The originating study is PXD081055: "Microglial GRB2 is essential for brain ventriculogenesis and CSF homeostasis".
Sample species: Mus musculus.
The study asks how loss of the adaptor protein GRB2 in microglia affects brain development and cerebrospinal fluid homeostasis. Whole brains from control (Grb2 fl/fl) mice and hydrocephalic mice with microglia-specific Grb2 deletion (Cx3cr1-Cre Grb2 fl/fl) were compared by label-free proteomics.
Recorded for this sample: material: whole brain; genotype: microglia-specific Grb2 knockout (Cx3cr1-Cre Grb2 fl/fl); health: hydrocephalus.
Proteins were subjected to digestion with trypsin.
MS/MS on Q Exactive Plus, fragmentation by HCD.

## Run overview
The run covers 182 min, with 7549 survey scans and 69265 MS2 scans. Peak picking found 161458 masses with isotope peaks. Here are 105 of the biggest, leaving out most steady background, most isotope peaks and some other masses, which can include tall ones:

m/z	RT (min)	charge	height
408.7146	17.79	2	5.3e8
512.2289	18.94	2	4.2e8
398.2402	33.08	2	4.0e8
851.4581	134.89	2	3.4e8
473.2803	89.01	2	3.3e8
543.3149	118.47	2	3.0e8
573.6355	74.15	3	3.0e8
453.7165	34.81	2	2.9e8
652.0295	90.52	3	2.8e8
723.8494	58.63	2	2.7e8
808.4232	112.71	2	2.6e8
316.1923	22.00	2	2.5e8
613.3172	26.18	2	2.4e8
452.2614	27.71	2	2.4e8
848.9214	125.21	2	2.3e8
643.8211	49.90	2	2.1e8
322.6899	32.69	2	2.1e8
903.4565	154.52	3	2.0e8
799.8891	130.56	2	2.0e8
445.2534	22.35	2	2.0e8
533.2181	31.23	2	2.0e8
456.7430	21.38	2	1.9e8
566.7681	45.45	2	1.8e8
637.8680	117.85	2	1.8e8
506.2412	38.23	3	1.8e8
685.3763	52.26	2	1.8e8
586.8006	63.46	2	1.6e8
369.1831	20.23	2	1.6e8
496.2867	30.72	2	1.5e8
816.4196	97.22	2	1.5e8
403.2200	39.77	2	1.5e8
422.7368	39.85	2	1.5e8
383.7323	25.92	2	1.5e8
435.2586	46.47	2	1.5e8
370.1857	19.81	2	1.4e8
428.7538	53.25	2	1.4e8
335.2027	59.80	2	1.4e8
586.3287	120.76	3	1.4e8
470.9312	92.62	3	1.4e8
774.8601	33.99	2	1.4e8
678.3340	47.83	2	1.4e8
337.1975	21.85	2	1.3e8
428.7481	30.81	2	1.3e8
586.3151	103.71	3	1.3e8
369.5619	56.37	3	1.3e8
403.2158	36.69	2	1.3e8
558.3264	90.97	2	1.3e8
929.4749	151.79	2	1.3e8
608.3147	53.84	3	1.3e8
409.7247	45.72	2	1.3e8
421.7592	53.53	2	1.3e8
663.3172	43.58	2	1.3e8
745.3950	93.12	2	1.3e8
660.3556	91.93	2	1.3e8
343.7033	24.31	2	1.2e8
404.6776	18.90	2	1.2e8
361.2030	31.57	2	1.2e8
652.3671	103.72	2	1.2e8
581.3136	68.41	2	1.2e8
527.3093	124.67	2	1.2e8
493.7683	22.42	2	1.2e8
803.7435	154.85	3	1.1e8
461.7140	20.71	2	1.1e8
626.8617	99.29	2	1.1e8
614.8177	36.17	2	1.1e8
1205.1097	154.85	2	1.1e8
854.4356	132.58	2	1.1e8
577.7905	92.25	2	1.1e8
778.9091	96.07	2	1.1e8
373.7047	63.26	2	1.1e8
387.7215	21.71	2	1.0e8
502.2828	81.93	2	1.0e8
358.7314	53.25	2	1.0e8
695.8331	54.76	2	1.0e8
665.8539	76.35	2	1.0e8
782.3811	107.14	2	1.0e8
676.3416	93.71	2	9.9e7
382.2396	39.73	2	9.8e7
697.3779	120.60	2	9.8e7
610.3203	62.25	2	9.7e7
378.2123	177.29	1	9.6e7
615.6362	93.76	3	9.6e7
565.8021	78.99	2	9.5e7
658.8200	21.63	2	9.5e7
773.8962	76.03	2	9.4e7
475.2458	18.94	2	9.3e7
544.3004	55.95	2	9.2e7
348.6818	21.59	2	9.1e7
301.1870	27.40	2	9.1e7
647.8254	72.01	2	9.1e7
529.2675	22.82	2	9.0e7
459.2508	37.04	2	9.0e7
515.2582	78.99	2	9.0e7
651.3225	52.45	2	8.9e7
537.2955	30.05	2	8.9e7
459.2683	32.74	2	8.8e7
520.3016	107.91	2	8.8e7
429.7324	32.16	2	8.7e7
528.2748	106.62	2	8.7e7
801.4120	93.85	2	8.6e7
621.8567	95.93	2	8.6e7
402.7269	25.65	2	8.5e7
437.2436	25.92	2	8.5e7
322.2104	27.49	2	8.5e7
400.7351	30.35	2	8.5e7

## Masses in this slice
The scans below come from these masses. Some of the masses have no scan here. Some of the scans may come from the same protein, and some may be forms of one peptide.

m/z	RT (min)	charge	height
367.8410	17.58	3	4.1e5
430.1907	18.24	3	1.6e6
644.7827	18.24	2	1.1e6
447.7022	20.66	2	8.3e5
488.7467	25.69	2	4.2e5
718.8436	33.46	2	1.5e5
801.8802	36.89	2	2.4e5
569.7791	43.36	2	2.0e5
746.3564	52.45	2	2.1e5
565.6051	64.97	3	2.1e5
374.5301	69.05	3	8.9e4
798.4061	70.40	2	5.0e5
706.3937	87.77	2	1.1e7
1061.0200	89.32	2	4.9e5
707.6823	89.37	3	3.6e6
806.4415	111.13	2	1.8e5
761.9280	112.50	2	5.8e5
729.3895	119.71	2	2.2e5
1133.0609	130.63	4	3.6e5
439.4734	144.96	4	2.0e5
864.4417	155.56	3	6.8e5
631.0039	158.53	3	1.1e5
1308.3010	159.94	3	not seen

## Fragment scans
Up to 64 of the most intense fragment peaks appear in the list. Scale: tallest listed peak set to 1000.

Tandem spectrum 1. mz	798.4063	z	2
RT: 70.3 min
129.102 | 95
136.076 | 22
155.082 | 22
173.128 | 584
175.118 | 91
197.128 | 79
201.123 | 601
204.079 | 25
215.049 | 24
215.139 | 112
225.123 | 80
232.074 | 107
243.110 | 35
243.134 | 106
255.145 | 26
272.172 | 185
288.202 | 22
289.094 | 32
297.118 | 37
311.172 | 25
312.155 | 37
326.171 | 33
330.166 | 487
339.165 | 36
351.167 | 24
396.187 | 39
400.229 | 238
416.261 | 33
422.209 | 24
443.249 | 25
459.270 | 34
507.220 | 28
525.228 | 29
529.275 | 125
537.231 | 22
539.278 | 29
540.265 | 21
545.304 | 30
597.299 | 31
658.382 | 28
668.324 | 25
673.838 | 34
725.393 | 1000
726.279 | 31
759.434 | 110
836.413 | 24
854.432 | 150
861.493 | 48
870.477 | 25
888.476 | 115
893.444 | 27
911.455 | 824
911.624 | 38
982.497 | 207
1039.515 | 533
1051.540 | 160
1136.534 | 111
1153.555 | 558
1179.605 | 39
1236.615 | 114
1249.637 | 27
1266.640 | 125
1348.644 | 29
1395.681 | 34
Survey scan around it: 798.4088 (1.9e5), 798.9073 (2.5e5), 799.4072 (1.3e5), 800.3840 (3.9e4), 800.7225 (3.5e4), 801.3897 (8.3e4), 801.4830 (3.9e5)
Ion assignments:
175.118,y1 +R
272.172,y2 +P
400.229,y4 +GA
529.275,y5 +E
725.393,y7 +PV
854.432,y8 +E
911.455,y9 +G
982.497,y10 +A
1039.515,y11 +G
1153.555,y12 +N
1266.640,y13 +L
1395.681,y14 +E
201.123,b2 +SL
330.166,b3 +E
443.249,b4 +L
255.145,y2-NH3
893.444,y9-H2O
1136.534,y12-NH3
312.155,b3-H2O
539.278,b5-H2O
540.265,b5-NH3
668.324,b7-NH3
173.128,a2
197.128,internal-PV
215.139,internal-LE-CO
225.123,internal-LE-H2O
243.110,internal-NGA
243.134,internal-LE
326.171,internal-EPV
Candidate peptides:
1) SLELNGAGEPVEGAPR [very high, 99%]
Source protein: Striatin-4 (Strn4, P58404)

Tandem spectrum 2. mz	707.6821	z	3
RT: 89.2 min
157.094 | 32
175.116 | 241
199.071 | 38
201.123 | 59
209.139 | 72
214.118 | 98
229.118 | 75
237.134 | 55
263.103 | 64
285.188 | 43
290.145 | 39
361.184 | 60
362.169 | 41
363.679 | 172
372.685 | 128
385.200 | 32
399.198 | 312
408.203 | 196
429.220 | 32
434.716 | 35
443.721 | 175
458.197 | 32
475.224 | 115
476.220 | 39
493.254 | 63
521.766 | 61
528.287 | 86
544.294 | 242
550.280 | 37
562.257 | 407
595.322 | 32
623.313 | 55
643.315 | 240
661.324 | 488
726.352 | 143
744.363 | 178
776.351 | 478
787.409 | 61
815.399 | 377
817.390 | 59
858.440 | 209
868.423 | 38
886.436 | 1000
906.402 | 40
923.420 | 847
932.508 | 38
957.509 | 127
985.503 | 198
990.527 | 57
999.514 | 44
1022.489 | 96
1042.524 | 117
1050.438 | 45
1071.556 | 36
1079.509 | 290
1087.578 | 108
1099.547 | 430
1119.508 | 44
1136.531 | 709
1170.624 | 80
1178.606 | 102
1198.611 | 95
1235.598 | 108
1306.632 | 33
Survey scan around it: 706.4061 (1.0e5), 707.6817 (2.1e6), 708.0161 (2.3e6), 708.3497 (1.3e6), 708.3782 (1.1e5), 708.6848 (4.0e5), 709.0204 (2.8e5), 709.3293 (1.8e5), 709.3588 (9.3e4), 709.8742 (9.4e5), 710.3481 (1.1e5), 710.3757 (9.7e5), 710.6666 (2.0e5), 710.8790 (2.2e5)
Ion assignments:
175.116,y1 +R
290.145,y2 +D
361.184,y3 +A
475.224,y4 +N
562.257,y5 +S
661.324,y6 +V
776.351,y7 +D
923.420,y8 +F
1022.489,y9 +V
1079.509,y10 +G
1136.531,y11 +G
1235.598,y12 +V
1306.632,y13 +A
429.220,b5
528.287,b6 +V
643.315,b7 +D
744.363,b8 +T
372.685,b8 2+
815.399,b9 +A
408.203,b9 2+
886.436,b10 +A
443.721,b10 2+
985.503,b11 +V
493.254,b11 2+
1042.524,b12 +G
521.766,b12 2+
1099.547,b13 +G
550.280,b13 2+
1198.611,b14 +V
458.197,y4-NH3
1119.508,y11-NH3
726.352,b8-H2O
363.679,b8-H2O 2+
399.198,b9-H2O 2+
868.423,b10-H2O
434.716,b10-H2O 2+
787.409,a9
858.440,a10
957.509,a11
1071.556,a13
1170.624,a14
214.118,internal-GGV
263.103,internal-FD
362.169,internal-VFD
Candidate peptides:
1) RGTGGVDTAAVGGVFDVSNADR [very high, 99%]
Source protein: Creatine kinase B-type (Ckb, Q04447)

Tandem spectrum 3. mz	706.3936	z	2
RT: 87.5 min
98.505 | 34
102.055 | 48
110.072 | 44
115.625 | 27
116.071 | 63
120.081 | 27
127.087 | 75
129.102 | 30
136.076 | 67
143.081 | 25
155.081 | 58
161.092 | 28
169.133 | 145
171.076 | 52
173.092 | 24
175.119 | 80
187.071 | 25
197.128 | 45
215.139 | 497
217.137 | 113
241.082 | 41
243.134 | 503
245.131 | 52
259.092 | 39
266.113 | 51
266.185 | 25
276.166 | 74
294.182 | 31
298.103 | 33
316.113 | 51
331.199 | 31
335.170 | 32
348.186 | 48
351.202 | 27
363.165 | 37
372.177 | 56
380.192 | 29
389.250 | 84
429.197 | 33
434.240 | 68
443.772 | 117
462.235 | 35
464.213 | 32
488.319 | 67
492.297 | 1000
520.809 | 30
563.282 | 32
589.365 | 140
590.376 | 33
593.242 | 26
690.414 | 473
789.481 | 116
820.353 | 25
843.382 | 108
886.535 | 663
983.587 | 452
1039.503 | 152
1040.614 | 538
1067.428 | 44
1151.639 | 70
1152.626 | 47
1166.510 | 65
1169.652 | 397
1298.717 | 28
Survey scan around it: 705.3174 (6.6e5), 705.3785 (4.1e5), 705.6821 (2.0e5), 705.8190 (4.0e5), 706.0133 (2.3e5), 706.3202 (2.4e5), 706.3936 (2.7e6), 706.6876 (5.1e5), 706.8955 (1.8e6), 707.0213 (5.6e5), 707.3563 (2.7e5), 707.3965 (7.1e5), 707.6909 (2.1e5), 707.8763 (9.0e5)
Ion assignments:
175.119,y1 +R
276.166,y2 +T
389.250,y3 +L
488.319,y4 +V
589.365,y5 +T
690.414,y6 +T
789.481,y7 +V
886.535,y8 +P
443.772,y8 2+
983.587,y9 +P
492.297,y9 2+
1040.614,y10 +G
520.809,y10 2+
1169.652,y11 +E
243.134,b2 +LE
372.177,b3 +E
429.197,b4 +G
1151.639,y11-H2O
1152.626,y11-NH3
215.139,a2
127.087,internal-GP-CO
155.081,internal-GP
169.133,internal-PV-CO
187.071,internal-EG
197.128,internal-PV
241.082,internal-EE-H2O
259.092,internal-EE
294.182,internal-PPV
298.103,internal-EEG-H2O
316.113,internal-EEG
351.202,internal-GPPV
102.055,E immonium
Candidate peptides:
1) LEEGPPVTTVLTR [very high, 99%]
Source protein: Pyruvate dehydrogenase E1 component subunit alpha, somatic form, mitochondrial (Pdha1, P35486)

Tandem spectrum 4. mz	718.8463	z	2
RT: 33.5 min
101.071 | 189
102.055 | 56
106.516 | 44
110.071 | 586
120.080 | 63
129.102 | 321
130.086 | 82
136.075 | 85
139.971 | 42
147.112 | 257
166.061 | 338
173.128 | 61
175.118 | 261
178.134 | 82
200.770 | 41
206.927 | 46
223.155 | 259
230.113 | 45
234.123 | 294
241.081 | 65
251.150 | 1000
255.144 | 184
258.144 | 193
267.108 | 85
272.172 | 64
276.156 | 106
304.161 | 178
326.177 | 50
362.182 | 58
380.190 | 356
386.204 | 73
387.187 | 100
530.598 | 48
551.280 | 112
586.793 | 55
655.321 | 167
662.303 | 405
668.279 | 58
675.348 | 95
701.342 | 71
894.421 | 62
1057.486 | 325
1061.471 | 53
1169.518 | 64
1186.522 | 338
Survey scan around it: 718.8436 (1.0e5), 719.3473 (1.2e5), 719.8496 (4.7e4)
Ion assignments:
147.112,y1 +K
276.156,y2 +E
551.280,y4 +FQ
894.421,y7 +NTQ
1057.486,y8 +Y
1186.522,y9 +E
662.303,y10 2+ +H
251.150,b2 +LH
380.190,b3 +E
129.102,y1-H2O
130.086,y1-NH3
258.144,y2-H2O
386.204,y3-H2O
387.187,y3-NH3
1169.518,y9-NH3
362.182,b3-H2O
223.155,a2
230.113,internal-TQ
267.108,internal-HE
101.071,Q immonium
102.055,E immonium
110.071,H immonium
120.080,F immonium
136.075,Y immonium
Candidate peptides:
1) LHEYNTQFQEK [very high, 99%]
Source protein: Phosphatidylinositol 3-kinase regulatory subunit alpha (Pik3r1, P26450)

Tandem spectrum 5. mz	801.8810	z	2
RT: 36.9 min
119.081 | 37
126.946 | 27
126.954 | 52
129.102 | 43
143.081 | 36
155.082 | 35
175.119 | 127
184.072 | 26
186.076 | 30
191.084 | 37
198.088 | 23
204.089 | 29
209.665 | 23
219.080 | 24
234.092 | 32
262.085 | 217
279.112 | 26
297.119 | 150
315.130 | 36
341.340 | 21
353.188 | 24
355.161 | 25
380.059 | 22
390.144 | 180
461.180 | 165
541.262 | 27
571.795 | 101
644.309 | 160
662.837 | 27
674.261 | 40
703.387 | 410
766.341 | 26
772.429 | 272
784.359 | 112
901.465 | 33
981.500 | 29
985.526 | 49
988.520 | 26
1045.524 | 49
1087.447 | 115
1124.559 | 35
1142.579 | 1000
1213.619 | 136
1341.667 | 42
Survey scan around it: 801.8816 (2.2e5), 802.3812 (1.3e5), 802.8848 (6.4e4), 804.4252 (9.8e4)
Ion assignments:
175.119,y1 +R
772.429,y8
901.465,y9 +E
1045.524,y11 +GS
1142.579,y12 +P
571.795,y12 2+
1213.619,y13 +A
1341.667,y14 +Q
262.085,b2 +TC(cam)
390.144,b3 +Q
461.180,b4 +A
1124.559,y12-H2O
234.092,a2
143.081,internal-AA
155.082,internal-PG
Candidate peptides:
1) TC(cam)QAPGSEPTGAASLR [very high, 99%]
Source protein: Fanconi anemia core complex-associated protein 100 (Faap100, A2ACJ2)

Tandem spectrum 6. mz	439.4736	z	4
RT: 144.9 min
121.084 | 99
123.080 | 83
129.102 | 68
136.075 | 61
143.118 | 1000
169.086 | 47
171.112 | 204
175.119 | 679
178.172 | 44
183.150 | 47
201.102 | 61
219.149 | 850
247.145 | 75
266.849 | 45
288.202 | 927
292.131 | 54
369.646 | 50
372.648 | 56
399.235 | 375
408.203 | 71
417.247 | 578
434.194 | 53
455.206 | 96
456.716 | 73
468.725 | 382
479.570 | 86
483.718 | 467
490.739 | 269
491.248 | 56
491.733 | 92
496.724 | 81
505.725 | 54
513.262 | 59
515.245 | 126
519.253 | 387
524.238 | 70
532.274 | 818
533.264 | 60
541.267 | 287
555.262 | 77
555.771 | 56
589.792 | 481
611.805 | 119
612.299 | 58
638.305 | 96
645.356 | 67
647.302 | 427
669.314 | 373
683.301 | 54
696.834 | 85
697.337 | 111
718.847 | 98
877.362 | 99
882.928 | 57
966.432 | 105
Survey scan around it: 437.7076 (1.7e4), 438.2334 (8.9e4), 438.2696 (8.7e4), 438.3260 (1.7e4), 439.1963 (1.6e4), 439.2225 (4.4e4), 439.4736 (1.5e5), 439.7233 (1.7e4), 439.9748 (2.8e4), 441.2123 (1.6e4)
Ion assignments:
175.119,y1 +R
288.202,y2 +L
417.247,y3 +E
532.274,y4 +D
645.356,y5 +L
533.264,y13 3+
555.262,b9 2+
611.805,b10 2+ +L
408.203,b10 3+
669.314,b11 2+ +D
399.235,y3-H2O
515.245,y4-NH3
647.302,y11-NH3 2+
Candidate peptides:
1) RRMHDLNDALDELR at M+1 [high, 85%]
2) something else [very low, 15%]
Source protein: Class E basic helix-loop-helix protein 22 (Bhlhe22, Q8C6A8)

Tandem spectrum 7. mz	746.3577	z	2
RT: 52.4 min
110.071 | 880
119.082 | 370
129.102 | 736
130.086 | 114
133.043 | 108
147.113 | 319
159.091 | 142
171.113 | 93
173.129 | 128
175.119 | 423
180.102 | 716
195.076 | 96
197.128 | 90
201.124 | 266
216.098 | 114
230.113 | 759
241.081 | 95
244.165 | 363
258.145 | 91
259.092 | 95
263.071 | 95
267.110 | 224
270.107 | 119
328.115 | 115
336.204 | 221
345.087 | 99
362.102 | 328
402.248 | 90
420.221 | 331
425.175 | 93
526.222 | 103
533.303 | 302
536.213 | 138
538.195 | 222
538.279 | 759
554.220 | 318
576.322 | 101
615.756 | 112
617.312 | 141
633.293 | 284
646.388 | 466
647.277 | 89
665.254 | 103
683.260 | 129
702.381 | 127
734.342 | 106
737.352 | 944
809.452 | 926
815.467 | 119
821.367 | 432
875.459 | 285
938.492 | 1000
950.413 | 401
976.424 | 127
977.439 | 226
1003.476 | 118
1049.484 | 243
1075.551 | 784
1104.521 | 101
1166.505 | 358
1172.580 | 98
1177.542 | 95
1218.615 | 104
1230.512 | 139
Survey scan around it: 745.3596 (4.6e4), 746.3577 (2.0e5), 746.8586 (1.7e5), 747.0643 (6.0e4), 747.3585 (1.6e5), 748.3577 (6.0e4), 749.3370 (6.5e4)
Ion assignments:
175.119,y1 +R
420.221,y4 +SAS
533.303,y5 +L
646.388,y6 +L
809.452,y7 +Y
938.492,y8 +E
1075.551,y9 +H
538.279,y9 2+
617.312,y11 2+ +SA
259.092,b2 +EE
554.220,b5 +SAH
683.260,b6 +E
241.081,b2-H2O
328.115,b3-H2O
536.213,b5-H2O
665.254,b6-H2O
526.222,a5
737.352,precursor-H2O 2+
173.129,internal-LS-CO
201.124,internal-LS
267.110,internal-HE
425.175,internal-ESAH
110.071,H immonium
Candidate peptides:
1) EESAHEYLLSASR [very high, 99%]
Source protein: Tyrosine-protein phosphatase non-receptor type 5 (Ptpn5, P54830)

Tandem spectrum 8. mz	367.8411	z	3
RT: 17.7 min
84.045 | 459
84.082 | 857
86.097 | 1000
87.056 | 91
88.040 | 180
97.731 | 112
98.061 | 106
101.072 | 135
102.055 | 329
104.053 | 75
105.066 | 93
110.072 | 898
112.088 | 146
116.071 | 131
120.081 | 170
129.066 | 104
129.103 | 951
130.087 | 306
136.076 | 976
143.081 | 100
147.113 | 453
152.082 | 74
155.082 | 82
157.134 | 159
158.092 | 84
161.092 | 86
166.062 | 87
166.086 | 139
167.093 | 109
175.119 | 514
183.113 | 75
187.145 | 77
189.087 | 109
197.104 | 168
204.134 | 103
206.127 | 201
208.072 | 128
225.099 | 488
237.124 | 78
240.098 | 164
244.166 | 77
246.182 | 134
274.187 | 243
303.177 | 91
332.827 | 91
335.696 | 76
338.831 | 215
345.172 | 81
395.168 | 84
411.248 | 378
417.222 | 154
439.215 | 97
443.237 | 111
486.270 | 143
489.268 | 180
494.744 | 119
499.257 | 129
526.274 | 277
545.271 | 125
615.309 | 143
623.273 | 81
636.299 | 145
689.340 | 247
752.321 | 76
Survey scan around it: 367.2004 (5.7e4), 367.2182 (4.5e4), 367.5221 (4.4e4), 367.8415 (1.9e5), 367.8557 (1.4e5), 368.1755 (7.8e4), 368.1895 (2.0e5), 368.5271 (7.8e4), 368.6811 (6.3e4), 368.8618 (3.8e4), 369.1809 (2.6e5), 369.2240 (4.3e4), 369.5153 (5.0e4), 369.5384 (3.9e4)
Ion assignments:
175.119,y1 +R
274.187,y2 +V
411.248,y3 +H
206.127,y3 2+
526.274,y4 +D
689.340,y5 +Y
345.172,y5 2+
439.215,y7 2+ +ST
338.831,y8 3+ +H
225.099,b2 +SH
158.092,y1-NH3
395.168,b4-H2O
197.104,a2
88.040,D immonium
110.072,H immonium
112.088,R-NH3 immonium
136.076,Y immonium
Candidate peptides:
1) SHSTYDHVR [very high, 99%]
Source protein: Metabotropic glycine receptor (Gpr158, Q8C419)

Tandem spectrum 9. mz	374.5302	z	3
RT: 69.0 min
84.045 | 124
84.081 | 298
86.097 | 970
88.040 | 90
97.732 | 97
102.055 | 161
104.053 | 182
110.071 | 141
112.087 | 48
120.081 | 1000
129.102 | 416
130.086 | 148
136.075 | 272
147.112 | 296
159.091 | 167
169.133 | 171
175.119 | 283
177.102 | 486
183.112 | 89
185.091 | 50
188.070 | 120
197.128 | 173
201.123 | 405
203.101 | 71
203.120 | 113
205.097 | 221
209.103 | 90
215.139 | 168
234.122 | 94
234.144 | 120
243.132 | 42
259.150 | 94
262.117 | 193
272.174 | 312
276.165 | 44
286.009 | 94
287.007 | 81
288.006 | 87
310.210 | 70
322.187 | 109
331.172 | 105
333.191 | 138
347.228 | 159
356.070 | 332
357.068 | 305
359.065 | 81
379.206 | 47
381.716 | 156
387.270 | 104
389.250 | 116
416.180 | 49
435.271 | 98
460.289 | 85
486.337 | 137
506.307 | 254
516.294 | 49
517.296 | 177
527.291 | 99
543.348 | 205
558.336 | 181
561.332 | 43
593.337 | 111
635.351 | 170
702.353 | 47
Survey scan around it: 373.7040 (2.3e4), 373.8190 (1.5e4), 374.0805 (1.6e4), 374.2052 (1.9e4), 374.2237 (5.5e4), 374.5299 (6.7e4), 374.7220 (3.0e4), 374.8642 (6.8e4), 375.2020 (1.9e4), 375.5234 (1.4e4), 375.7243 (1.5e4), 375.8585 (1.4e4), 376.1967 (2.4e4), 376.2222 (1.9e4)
Ion assignments:
175.119,y1 +R
272.174,y2 +P
558.336,y5 +GTK
381.716,y7 2+ +GF
88.040,a1
201.123,a2
262.117,internal-GFG
84.081,K-NH3 immonium
86.097,L/I immonium
104.053,M immonium
112.087,R-NH3 immonium
120.081,F immonium
Candidate peptides:
1) DLMGFGTKPR [moderate, 65%]
2) SSRPVFDWK [very low, 15%]
3) something else [very low, 20%]
More than one sequence is compatible with the scan.
Source protein: Serine/threonine-protein kinase mTOR (Mtor, Q9JLN9), if the peptide is right

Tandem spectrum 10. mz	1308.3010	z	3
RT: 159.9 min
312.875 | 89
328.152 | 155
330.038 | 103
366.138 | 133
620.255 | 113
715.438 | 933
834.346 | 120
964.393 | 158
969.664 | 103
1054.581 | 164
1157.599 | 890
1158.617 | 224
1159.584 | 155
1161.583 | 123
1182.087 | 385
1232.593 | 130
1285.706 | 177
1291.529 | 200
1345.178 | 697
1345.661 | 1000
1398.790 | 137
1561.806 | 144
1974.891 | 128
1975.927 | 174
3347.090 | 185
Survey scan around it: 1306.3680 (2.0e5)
Ion assignments:
715.438,y7
1157.599,y11
1285.706,y12 +K
1398.790,y13 +I
1345.178,y24 2+
834.346,b7
1232.593,b11
328.152,internal-PET
Candidate peptides:
1) VEDDFLDLDAVPETPVFDC(cam)VMDIKPETDPASLTVK at M+2 [low, 60%]
2) something else [low, 40%]
Source protein: Tyrosine-protein phosphatase non-receptor type 5 (Ptpn5, P54830), if the peptide is right

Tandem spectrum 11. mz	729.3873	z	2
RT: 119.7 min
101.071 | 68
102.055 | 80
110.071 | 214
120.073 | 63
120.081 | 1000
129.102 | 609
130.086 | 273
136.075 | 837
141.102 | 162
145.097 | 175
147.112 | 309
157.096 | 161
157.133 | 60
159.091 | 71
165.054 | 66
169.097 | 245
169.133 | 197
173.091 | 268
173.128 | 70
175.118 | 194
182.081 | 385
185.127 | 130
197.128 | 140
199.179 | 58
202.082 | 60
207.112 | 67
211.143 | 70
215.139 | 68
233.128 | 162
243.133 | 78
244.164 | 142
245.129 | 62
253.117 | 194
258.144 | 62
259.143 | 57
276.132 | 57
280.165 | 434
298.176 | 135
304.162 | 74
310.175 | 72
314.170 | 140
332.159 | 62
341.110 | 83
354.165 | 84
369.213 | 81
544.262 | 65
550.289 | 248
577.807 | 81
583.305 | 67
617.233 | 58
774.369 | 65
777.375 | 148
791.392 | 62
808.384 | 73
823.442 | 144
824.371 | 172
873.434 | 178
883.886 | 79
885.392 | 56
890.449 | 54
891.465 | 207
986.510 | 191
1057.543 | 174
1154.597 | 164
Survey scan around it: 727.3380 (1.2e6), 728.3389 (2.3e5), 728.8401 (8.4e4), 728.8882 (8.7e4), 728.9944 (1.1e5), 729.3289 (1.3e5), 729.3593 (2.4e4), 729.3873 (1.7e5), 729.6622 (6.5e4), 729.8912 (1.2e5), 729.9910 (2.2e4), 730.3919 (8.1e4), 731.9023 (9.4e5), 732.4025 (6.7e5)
Ion assignments:
147.112,y1 +K
823.442,y7
986.510,y8 +Y
1057.543,y9 +A
1154.597,y10 +P
577.807,y10 2+
157.096,b2 +GV
304.162,b3 +F
130.086,y1-NH3
129.102,a2
314.170,internal-AIE
332.159,internal-PAY
102.055,E immonium
120.081,F immonium
136.075,Y immonium
Candidate peptides:
1) GVFPAYYAIEVTK [very high, 99%]
Source protein: C-Jun-amino-terminal kinase-interacting protein 1 (Mapk8ip1, Q9WVI9)

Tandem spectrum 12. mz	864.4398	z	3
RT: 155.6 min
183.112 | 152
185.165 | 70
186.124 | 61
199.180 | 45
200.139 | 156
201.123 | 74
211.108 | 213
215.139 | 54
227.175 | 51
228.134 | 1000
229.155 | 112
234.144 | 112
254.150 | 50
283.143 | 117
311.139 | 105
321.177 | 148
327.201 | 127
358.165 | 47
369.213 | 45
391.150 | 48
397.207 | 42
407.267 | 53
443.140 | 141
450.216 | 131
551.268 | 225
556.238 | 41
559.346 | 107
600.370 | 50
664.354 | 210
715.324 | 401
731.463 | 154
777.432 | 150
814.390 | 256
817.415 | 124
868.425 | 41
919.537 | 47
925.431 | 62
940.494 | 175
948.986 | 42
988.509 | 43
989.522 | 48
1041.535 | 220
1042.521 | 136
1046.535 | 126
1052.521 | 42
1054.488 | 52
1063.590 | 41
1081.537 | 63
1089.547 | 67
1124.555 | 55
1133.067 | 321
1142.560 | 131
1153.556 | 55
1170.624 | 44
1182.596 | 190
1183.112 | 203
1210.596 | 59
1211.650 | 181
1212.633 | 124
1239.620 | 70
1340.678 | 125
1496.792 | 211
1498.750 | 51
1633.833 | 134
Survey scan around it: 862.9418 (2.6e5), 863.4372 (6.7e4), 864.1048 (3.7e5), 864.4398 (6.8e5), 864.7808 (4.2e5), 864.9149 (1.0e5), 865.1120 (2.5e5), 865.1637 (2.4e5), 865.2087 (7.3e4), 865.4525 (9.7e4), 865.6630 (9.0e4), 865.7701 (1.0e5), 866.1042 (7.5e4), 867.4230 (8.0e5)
Ion assignments:
234.144,y2 +SK
321.177,y3 +S
450.216,y4 +E
551.268,y5 +T
664.354,y6 +L
777.432,y7 +L
940.494,y8 +Y
1041.535,y9 +T
1211.650,y11 +GL
1340.678,y12 +E
1496.792,y14 +GV
1633.833,y15 +H
817.415,y15 2+
988.509,y18 2+ +TIQ
1089.547,y20 2+ +SD
1133.067,y21 2+ +S
1182.596,y22 2+ +V
1239.620,y23 2+ +N
228.134,b2 +LN
327.201,b3 +V
1124.555,y21-NH3 2+
211.108,b2-NH3
397.207,b4-NH3
200.139,a2
199.180,internal-LL-CO
215.139,internal-TI
227.175,internal-LL
Candidate peptides:
1) LNVSSDTIQHGVEGLTYLLTESSK [high, 90%]
Source protein: COMM domain-containing protein 2 (Commd2, Q8BXC6)

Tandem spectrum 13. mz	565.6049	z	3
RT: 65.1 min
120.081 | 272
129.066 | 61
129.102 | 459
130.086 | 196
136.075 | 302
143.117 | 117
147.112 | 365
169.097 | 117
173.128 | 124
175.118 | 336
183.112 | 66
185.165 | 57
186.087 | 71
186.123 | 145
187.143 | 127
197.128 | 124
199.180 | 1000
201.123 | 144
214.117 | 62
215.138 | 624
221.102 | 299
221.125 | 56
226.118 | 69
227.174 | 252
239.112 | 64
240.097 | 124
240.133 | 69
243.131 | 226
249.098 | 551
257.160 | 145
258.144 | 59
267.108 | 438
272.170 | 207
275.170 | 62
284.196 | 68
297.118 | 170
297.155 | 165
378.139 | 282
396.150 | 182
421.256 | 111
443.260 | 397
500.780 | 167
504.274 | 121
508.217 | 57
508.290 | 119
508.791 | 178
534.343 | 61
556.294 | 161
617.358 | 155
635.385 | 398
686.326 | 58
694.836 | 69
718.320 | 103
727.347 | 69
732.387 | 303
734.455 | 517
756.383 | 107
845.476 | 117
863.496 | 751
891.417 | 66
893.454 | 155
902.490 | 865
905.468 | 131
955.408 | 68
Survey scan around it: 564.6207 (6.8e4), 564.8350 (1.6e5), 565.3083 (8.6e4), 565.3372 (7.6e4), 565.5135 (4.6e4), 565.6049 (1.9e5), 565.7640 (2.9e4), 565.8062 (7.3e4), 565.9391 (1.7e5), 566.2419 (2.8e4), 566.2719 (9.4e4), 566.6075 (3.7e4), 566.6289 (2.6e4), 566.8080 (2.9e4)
Ion assignments:
147.112,y1 +K
275.170,y2 +Q
443.260,y4 +PA
955.408,y8
243.131,b2 +LE
129.102,y1-H2O
130.086,y1-NH3
257.160,y2-H2O
258.144,y2-NH3
891.417,y8-CH4SO
718.320,y13-NH3 2+
215.138,a2
Candidate peptides:
1) LEQGQAIDDLM(ox)PAQK and a sodium ion in place of a proton (+21.982 Da), position not fixed by the fragments [low, 40%]
2) something else [low, 60%]
Source protein: Creatine kinase B-type (Ckb, Q04447), if the peptide is right

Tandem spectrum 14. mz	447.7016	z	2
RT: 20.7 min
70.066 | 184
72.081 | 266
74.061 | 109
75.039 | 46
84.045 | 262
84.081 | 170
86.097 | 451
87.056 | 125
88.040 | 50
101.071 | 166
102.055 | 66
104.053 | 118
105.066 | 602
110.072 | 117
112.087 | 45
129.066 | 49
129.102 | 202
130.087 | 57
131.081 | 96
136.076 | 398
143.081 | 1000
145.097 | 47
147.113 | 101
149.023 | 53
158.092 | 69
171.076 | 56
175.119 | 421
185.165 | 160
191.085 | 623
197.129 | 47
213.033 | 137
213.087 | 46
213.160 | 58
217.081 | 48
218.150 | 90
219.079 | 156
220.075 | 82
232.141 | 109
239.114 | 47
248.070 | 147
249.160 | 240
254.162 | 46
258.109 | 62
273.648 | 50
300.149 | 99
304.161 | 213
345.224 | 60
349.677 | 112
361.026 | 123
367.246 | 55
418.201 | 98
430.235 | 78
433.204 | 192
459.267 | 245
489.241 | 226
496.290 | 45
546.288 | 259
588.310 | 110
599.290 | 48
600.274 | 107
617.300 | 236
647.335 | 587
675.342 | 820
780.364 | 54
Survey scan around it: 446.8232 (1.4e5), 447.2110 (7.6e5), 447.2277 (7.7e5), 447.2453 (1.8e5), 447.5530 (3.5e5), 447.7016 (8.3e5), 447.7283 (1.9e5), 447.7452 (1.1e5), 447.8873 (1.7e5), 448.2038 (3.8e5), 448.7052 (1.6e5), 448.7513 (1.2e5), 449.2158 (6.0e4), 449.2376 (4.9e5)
Ion assignments:
175.119,y1 +R
304.161,y2 +E
433.204,y3 +E
546.288,y4 +L
273.648,y4 2+
647.335,y5 +T
248.070,b2 +SC(cam)
158.092,y1-NH3
220.075,a2
74.061,T immonium
84.045,E-H2O immonium
86.097,L/I immonium
102.055,E immonium
112.087,R-NH3 immonium
Candidate peptides:
1) SC(cam)TLEER [very high, 99%]
Source protein: Phosphomannomutase 1 (Pmm1, O35621)

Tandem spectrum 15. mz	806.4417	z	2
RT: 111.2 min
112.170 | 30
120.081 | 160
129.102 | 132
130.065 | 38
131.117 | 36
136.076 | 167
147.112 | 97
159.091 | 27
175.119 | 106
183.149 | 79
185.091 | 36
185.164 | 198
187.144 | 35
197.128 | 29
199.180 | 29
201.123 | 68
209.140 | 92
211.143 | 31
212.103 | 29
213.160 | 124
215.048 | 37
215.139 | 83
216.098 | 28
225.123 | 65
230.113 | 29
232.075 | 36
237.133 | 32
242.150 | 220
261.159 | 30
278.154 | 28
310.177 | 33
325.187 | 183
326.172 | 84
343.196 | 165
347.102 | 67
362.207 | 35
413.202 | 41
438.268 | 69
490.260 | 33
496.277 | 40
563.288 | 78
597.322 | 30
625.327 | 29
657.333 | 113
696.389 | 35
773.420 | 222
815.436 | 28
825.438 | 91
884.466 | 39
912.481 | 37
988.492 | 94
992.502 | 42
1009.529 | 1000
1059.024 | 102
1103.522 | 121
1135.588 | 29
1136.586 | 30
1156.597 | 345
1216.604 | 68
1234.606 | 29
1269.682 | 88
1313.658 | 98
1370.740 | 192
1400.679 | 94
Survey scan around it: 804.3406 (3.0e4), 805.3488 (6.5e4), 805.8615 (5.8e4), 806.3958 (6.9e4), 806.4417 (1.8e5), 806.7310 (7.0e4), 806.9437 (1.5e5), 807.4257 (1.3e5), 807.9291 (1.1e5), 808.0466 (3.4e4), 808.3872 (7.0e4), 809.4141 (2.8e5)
Ion assignments:
175.119,y1 +R
625.327,y5
825.438,y7 +TV
912.481,y8 +S
1009.529,y9 +P
1156.597,y10 +F
1269.682,y11 +L
1370.740,y12 +T
242.150,b2 +LQ
343.196,b3 +T
992.502,y9-NH3
225.123,b2-NH3
325.187,b3-H2O
326.172,b3-NH3
438.268,b4-H2O
185.091,internal-PS
187.144,internal-TL-CO
197.128,internal-TL-H2O
201.123,internal-TV
212.103,internal-QT-H2O
215.139,internal-TL
230.113,internal-QT
261.159,internal-LF
362.207,internal-TLF
120.081,F immonium
136.076,Y immonium
Candidate peptides:
1) LQTLFPSTVSTVYR [very high, 99%]
Source protein: Cytoplasmic tRNA 2-thiolation protein 2 (Ctu2, Q3U308)
Probably mixed in: VISPLDYEVTSVYK [z=2] - y1 147.112, b2 213.160, y2 310.177, y4 496.277, y5 597.322, y6 696.389, y8 988.492, y9 1103.522, y10 1216.604, y11 1313.658

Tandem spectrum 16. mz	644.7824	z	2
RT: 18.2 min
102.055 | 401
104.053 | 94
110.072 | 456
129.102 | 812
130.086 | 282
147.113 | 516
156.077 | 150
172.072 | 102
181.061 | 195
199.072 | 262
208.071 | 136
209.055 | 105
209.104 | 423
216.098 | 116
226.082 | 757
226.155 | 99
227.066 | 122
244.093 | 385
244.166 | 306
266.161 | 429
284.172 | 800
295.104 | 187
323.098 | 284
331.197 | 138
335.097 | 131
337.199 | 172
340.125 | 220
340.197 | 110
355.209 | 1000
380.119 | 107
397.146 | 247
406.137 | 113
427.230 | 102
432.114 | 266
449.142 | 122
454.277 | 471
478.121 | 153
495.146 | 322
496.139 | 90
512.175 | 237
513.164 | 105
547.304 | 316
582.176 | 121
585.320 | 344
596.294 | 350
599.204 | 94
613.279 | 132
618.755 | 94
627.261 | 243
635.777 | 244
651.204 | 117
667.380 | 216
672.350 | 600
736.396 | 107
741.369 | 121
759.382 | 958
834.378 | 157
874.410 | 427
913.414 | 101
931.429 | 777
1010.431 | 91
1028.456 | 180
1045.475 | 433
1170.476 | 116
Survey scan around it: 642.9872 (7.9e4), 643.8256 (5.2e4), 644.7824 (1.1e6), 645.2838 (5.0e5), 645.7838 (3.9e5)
Ion assignments:
147.113,y1 +K
284.172,y2 +H
355.209,y3 +A
454.277,y4 +V
585.320,y5 +M
672.350,y6 +S
759.382,y7 +S
874.410,y8 +D
931.429,y9 +G
1045.475,y10 +N
244.093,b2 +EN
129.102,y1-H2O
130.086,y1-NH3
266.161,y2-H2O
337.199,y3-H2O
741.369,y7-H2O
913.414,y9-H2O
1028.456,y10-NH3
226.082,b2-H2O
227.066,b2-NH3
340.125,b3-H2O
397.146,b4-H2O
512.175,b5-H2O
599.204,b6-H2O
102.055,a1
216.098,a2
635.777,precursor-H2O 2+
172.072,internal-NG
209.104,internal-AH
104.053,M immonium
110.072,H immonium
Candidate peptides:
1) ENNGDSSMVAHK [very high, 99%]
Source protein: Protein phosphatase 1E (Ppm1e, Q80TL0)

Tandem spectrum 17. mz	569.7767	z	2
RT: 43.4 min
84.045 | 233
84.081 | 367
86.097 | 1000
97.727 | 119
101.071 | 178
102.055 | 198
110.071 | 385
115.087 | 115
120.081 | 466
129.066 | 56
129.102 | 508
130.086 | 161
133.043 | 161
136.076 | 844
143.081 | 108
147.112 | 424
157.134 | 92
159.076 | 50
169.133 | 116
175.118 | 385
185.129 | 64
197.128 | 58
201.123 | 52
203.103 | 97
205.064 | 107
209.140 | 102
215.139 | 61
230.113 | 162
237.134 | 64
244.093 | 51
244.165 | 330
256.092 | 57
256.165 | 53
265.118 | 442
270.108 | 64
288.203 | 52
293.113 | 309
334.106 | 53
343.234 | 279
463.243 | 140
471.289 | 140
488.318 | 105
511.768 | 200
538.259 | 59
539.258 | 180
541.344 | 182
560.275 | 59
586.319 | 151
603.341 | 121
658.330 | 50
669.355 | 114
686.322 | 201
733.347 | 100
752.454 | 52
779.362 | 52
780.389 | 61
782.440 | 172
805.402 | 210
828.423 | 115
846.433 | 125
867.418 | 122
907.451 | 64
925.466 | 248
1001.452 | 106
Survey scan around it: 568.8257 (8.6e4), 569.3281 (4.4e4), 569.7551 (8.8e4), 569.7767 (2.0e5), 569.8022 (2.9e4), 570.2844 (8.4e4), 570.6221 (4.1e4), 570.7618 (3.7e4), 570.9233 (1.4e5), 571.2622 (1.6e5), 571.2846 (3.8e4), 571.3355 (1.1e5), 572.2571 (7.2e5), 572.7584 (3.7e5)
Ion assignments:
147.112,y1 +K
343.234,y3 +PV
471.289,y5 +GA
586.319,y6 +D
733.347,y7 +M(ox)
846.433,y8 +I
293.113,b2 +YE
129.102,y1-H2O
130.086,y1-NH3
669.355,y7-CH4SO
782.440,y8-CH4SO
828.423,y8-H2O
265.118,a2
244.093,internal-DGA
84.045,E-H2O immonium
84.081,K-NH3 immonium
86.097,L/I immonium
102.055,E immonium
136.076,Y immonium
Candidate peptides:
1) YEIM(ox)DGAPVK [very high, 99%]
Source protein: Vacuolar protein sorting-associated protein 26A (Vps26a, P40336)

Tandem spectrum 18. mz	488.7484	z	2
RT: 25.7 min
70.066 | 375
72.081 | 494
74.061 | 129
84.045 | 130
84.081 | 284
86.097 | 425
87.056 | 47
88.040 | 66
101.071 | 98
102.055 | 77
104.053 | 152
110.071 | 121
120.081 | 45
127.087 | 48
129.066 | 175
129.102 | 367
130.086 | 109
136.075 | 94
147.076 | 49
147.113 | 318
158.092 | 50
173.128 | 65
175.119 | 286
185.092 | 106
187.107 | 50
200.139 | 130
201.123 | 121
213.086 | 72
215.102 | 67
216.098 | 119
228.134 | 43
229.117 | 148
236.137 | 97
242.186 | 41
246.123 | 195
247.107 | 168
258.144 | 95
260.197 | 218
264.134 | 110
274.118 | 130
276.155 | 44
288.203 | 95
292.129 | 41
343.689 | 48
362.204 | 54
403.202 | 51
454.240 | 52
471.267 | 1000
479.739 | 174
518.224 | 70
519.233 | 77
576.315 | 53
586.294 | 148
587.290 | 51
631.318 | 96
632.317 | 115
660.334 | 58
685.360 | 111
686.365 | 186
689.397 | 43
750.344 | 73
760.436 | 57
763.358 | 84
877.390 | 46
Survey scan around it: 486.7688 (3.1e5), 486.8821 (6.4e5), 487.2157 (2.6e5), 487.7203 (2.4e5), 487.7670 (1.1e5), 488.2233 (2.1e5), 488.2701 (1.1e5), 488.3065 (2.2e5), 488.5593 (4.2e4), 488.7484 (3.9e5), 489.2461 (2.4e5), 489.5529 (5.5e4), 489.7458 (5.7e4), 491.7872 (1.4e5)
Ion assignments:
175.119,y1 +R
471.267,y4 +PAQ
236.137,y4 2+
586.294,y5 +D
685.360,y6 +V
292.129,b2 +QY
158.092,y1-NH3
454.240,y4-NH3
274.118,b2-H2O
101.071,a1
264.134,a2
479.739,precursor-H2O 2+
70.066,P immonium
72.081,V immonium
84.045,Q-NH3 immonium
88.040,D immonium
136.075,Y immonium
Candidate peptides:
1) QYVDPAQR [very high, 98%]
Source protein: Methyltransferase-like 26 (Mettl26, Q9DCS2)

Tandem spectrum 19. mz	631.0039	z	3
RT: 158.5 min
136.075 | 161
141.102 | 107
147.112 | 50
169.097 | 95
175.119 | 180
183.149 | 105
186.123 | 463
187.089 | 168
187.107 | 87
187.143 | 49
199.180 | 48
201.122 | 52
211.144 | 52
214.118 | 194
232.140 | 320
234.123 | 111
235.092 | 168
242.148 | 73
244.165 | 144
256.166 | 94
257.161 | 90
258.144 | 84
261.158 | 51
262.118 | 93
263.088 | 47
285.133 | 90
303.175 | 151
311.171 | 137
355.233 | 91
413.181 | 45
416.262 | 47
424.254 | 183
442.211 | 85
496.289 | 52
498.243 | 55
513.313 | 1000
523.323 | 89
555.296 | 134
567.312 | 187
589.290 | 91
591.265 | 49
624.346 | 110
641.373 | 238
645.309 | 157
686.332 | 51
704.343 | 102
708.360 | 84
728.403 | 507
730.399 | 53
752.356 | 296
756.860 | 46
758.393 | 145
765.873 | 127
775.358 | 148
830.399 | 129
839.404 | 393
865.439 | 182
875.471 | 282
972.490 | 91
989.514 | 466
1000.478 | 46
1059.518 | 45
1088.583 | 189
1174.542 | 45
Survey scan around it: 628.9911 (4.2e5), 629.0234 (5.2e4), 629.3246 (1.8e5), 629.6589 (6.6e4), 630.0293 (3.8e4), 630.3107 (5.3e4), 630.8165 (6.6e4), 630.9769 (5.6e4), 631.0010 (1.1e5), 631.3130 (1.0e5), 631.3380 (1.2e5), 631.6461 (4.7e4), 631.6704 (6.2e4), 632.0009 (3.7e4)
Ion assignments:
175.119,y1 +R
232.140,y2 +G
303.175,y3 +A
416.262,y4 +I
513.313,y5 +P
257.161,y5 2+
641.373,y6 +Q
728.403,y7 +S
875.471,y8 +F
989.514,y9 +N
1088.583,y10 +V
263.088,b2 +MM
591.265,b6
704.343,b7 +L
496.289,y5-NH3
624.346,y6-NH3
972.490,y9-NH3
686.332,b7-H2O
235.092,a2
169.097,internal-SV-H2O
183.149,internal-PI-CO
186.123,internal-VN-CO
187.107,internal-SV
211.144,internal-PI
214.118,internal-VN
234.123,internal-NF-CO
242.148,internal-VAA
256.166,internal-AAL
258.144,internal-SVA
262.118,internal-NF
355.233,internal-VAAL
Candidate peptides:
1) MMSVAALVVNFSQPIAGR [very high, 99%]
Source protein: Neurolysin, mitochondrial (Nln, Q91YP2)

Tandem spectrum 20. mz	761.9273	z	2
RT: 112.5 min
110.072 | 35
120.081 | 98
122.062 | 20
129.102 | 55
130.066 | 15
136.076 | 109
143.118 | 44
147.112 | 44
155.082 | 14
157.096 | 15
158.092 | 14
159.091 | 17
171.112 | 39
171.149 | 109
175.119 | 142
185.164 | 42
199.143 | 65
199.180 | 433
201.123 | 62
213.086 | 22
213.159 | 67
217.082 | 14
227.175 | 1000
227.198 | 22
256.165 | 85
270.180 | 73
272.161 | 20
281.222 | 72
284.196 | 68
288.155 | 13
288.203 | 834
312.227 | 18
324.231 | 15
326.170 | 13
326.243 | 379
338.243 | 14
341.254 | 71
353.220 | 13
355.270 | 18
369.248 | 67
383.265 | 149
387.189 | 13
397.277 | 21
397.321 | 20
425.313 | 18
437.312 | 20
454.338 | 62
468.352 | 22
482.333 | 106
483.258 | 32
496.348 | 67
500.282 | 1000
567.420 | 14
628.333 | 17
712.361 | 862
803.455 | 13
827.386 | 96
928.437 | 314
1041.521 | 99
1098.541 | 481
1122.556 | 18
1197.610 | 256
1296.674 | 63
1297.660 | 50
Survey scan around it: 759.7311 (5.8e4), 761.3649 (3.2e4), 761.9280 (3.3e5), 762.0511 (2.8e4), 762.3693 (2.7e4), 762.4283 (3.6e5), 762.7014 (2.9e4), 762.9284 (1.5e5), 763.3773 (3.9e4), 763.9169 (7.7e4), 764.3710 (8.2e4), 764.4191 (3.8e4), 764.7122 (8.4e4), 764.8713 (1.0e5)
Ion assignments:
175.119,y1 +R
288.203,y2 +I
500.282,y4 +PD
712.361,y6 +PD
827.386,y7 +D
928.437,y8 +T
1041.521,y9 +I
1098.541,y10 +G
1197.610,y11 +V
1296.674,y12 +V
227.175,b2 +LL
326.243,b3 +V
425.313,b4 +V
482.333,b5 +G
158.092,y1-NH3
483.258,y4-NH3
199.180,a2
454.338,a5
129.102,internal-VG-CO
143.118,internal-GI-CO
157.096,internal-VG
171.112,internal-GI
171.149,internal-VV-CO
185.164,internal-LV-CO
199.143,internal-VV
213.086,internal-DP
213.159,internal-LV
217.082,internal-TD
256.165,internal-VVG
270.180,internal-VGI
272.161,internal-GIT
312.227,internal-LVV
326.170,internal-PDI
369.248,internal-LVVG
387.189,internal-GITD
Candidate peptides:
1) LLVVGITDPDPDIR [very high, 99%]
Source protein: Serine/threonine-protein kinase mTOR (Mtor, Q9JLN9)

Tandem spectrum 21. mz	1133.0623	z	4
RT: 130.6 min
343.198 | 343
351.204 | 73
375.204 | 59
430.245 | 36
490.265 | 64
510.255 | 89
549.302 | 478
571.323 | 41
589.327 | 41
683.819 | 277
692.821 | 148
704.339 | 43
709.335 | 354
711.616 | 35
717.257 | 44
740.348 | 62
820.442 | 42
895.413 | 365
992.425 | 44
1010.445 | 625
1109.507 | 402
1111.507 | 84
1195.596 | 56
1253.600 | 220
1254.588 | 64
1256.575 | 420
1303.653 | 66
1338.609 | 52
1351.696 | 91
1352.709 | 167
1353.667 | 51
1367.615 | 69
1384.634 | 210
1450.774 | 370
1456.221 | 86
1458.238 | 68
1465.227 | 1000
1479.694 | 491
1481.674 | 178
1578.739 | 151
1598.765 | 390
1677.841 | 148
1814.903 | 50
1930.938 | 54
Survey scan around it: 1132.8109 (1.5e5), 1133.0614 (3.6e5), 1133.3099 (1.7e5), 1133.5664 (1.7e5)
Ion assignments: none
Candidate peptides: not identified

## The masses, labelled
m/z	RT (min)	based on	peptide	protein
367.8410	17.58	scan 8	SHSTYDHVR	Gpr158
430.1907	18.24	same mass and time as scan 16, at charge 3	ENNGDSSMVAHK	Ppm1e
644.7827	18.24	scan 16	ENNGDSSMVAHK	Ppm1e
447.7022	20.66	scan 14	SC(cam)TLEER	Pmm1
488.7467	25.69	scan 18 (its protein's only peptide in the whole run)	QYVDPAQR	Mettl26 (rests on one peptide)
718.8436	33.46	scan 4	LHEYNTQFQEK	Pik3r1
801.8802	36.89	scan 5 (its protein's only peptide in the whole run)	TC(cam)QAPGSEPTGAASLR	Faap100 (rests on one peptide)
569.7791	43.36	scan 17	YEIM(ox)DGAPVK	Vps26a
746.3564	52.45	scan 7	EESAHEYLLSASR	Ptpn5
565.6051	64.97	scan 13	LEQGQAIDDLM(ox)PAQK + a sodium ion in place of a proton (+21.982 Da) (site open) (only a guess)	Ckb, if the peptide is right
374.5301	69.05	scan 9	DLMGFGTKPR (uncertain)	Mtor, if the peptide is right
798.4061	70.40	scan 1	SLELNGAGEPVEGAPR	Strn4
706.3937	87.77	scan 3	LEEGPPVTTVLTR	Pdha1
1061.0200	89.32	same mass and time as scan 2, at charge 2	RGTGGVDTAAVGGVFDVSNADR	Ckb
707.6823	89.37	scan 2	RGTGGVDTAAVGGVFDVSNADR	Ckb
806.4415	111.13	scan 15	LQTLFPSTVSTVYR	Ctu2
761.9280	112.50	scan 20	LLVVGITDPDPDIR	Mtor
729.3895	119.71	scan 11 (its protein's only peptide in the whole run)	GVFPAYYAIEVTK	Mapk8ip1 (rests on one peptide)
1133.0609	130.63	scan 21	unknown	-
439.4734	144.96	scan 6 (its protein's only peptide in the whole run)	RRMHDLNDALDELR at M+1	Bhlhe22 (rests on one peptide)
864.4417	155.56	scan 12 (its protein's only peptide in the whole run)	LNVSSDTIQHGVEGLTYLLTESSK	Commd2 (rests on one peptide)
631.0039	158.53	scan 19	MMSVAALVVNFSQPIAGR	Nln
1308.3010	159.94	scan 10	VEDDFLDLDAVPETPVFDC(cam)VMDIKPETDPASLTVK at M+2 (uncertain)	Ptpn5, if the peptide is right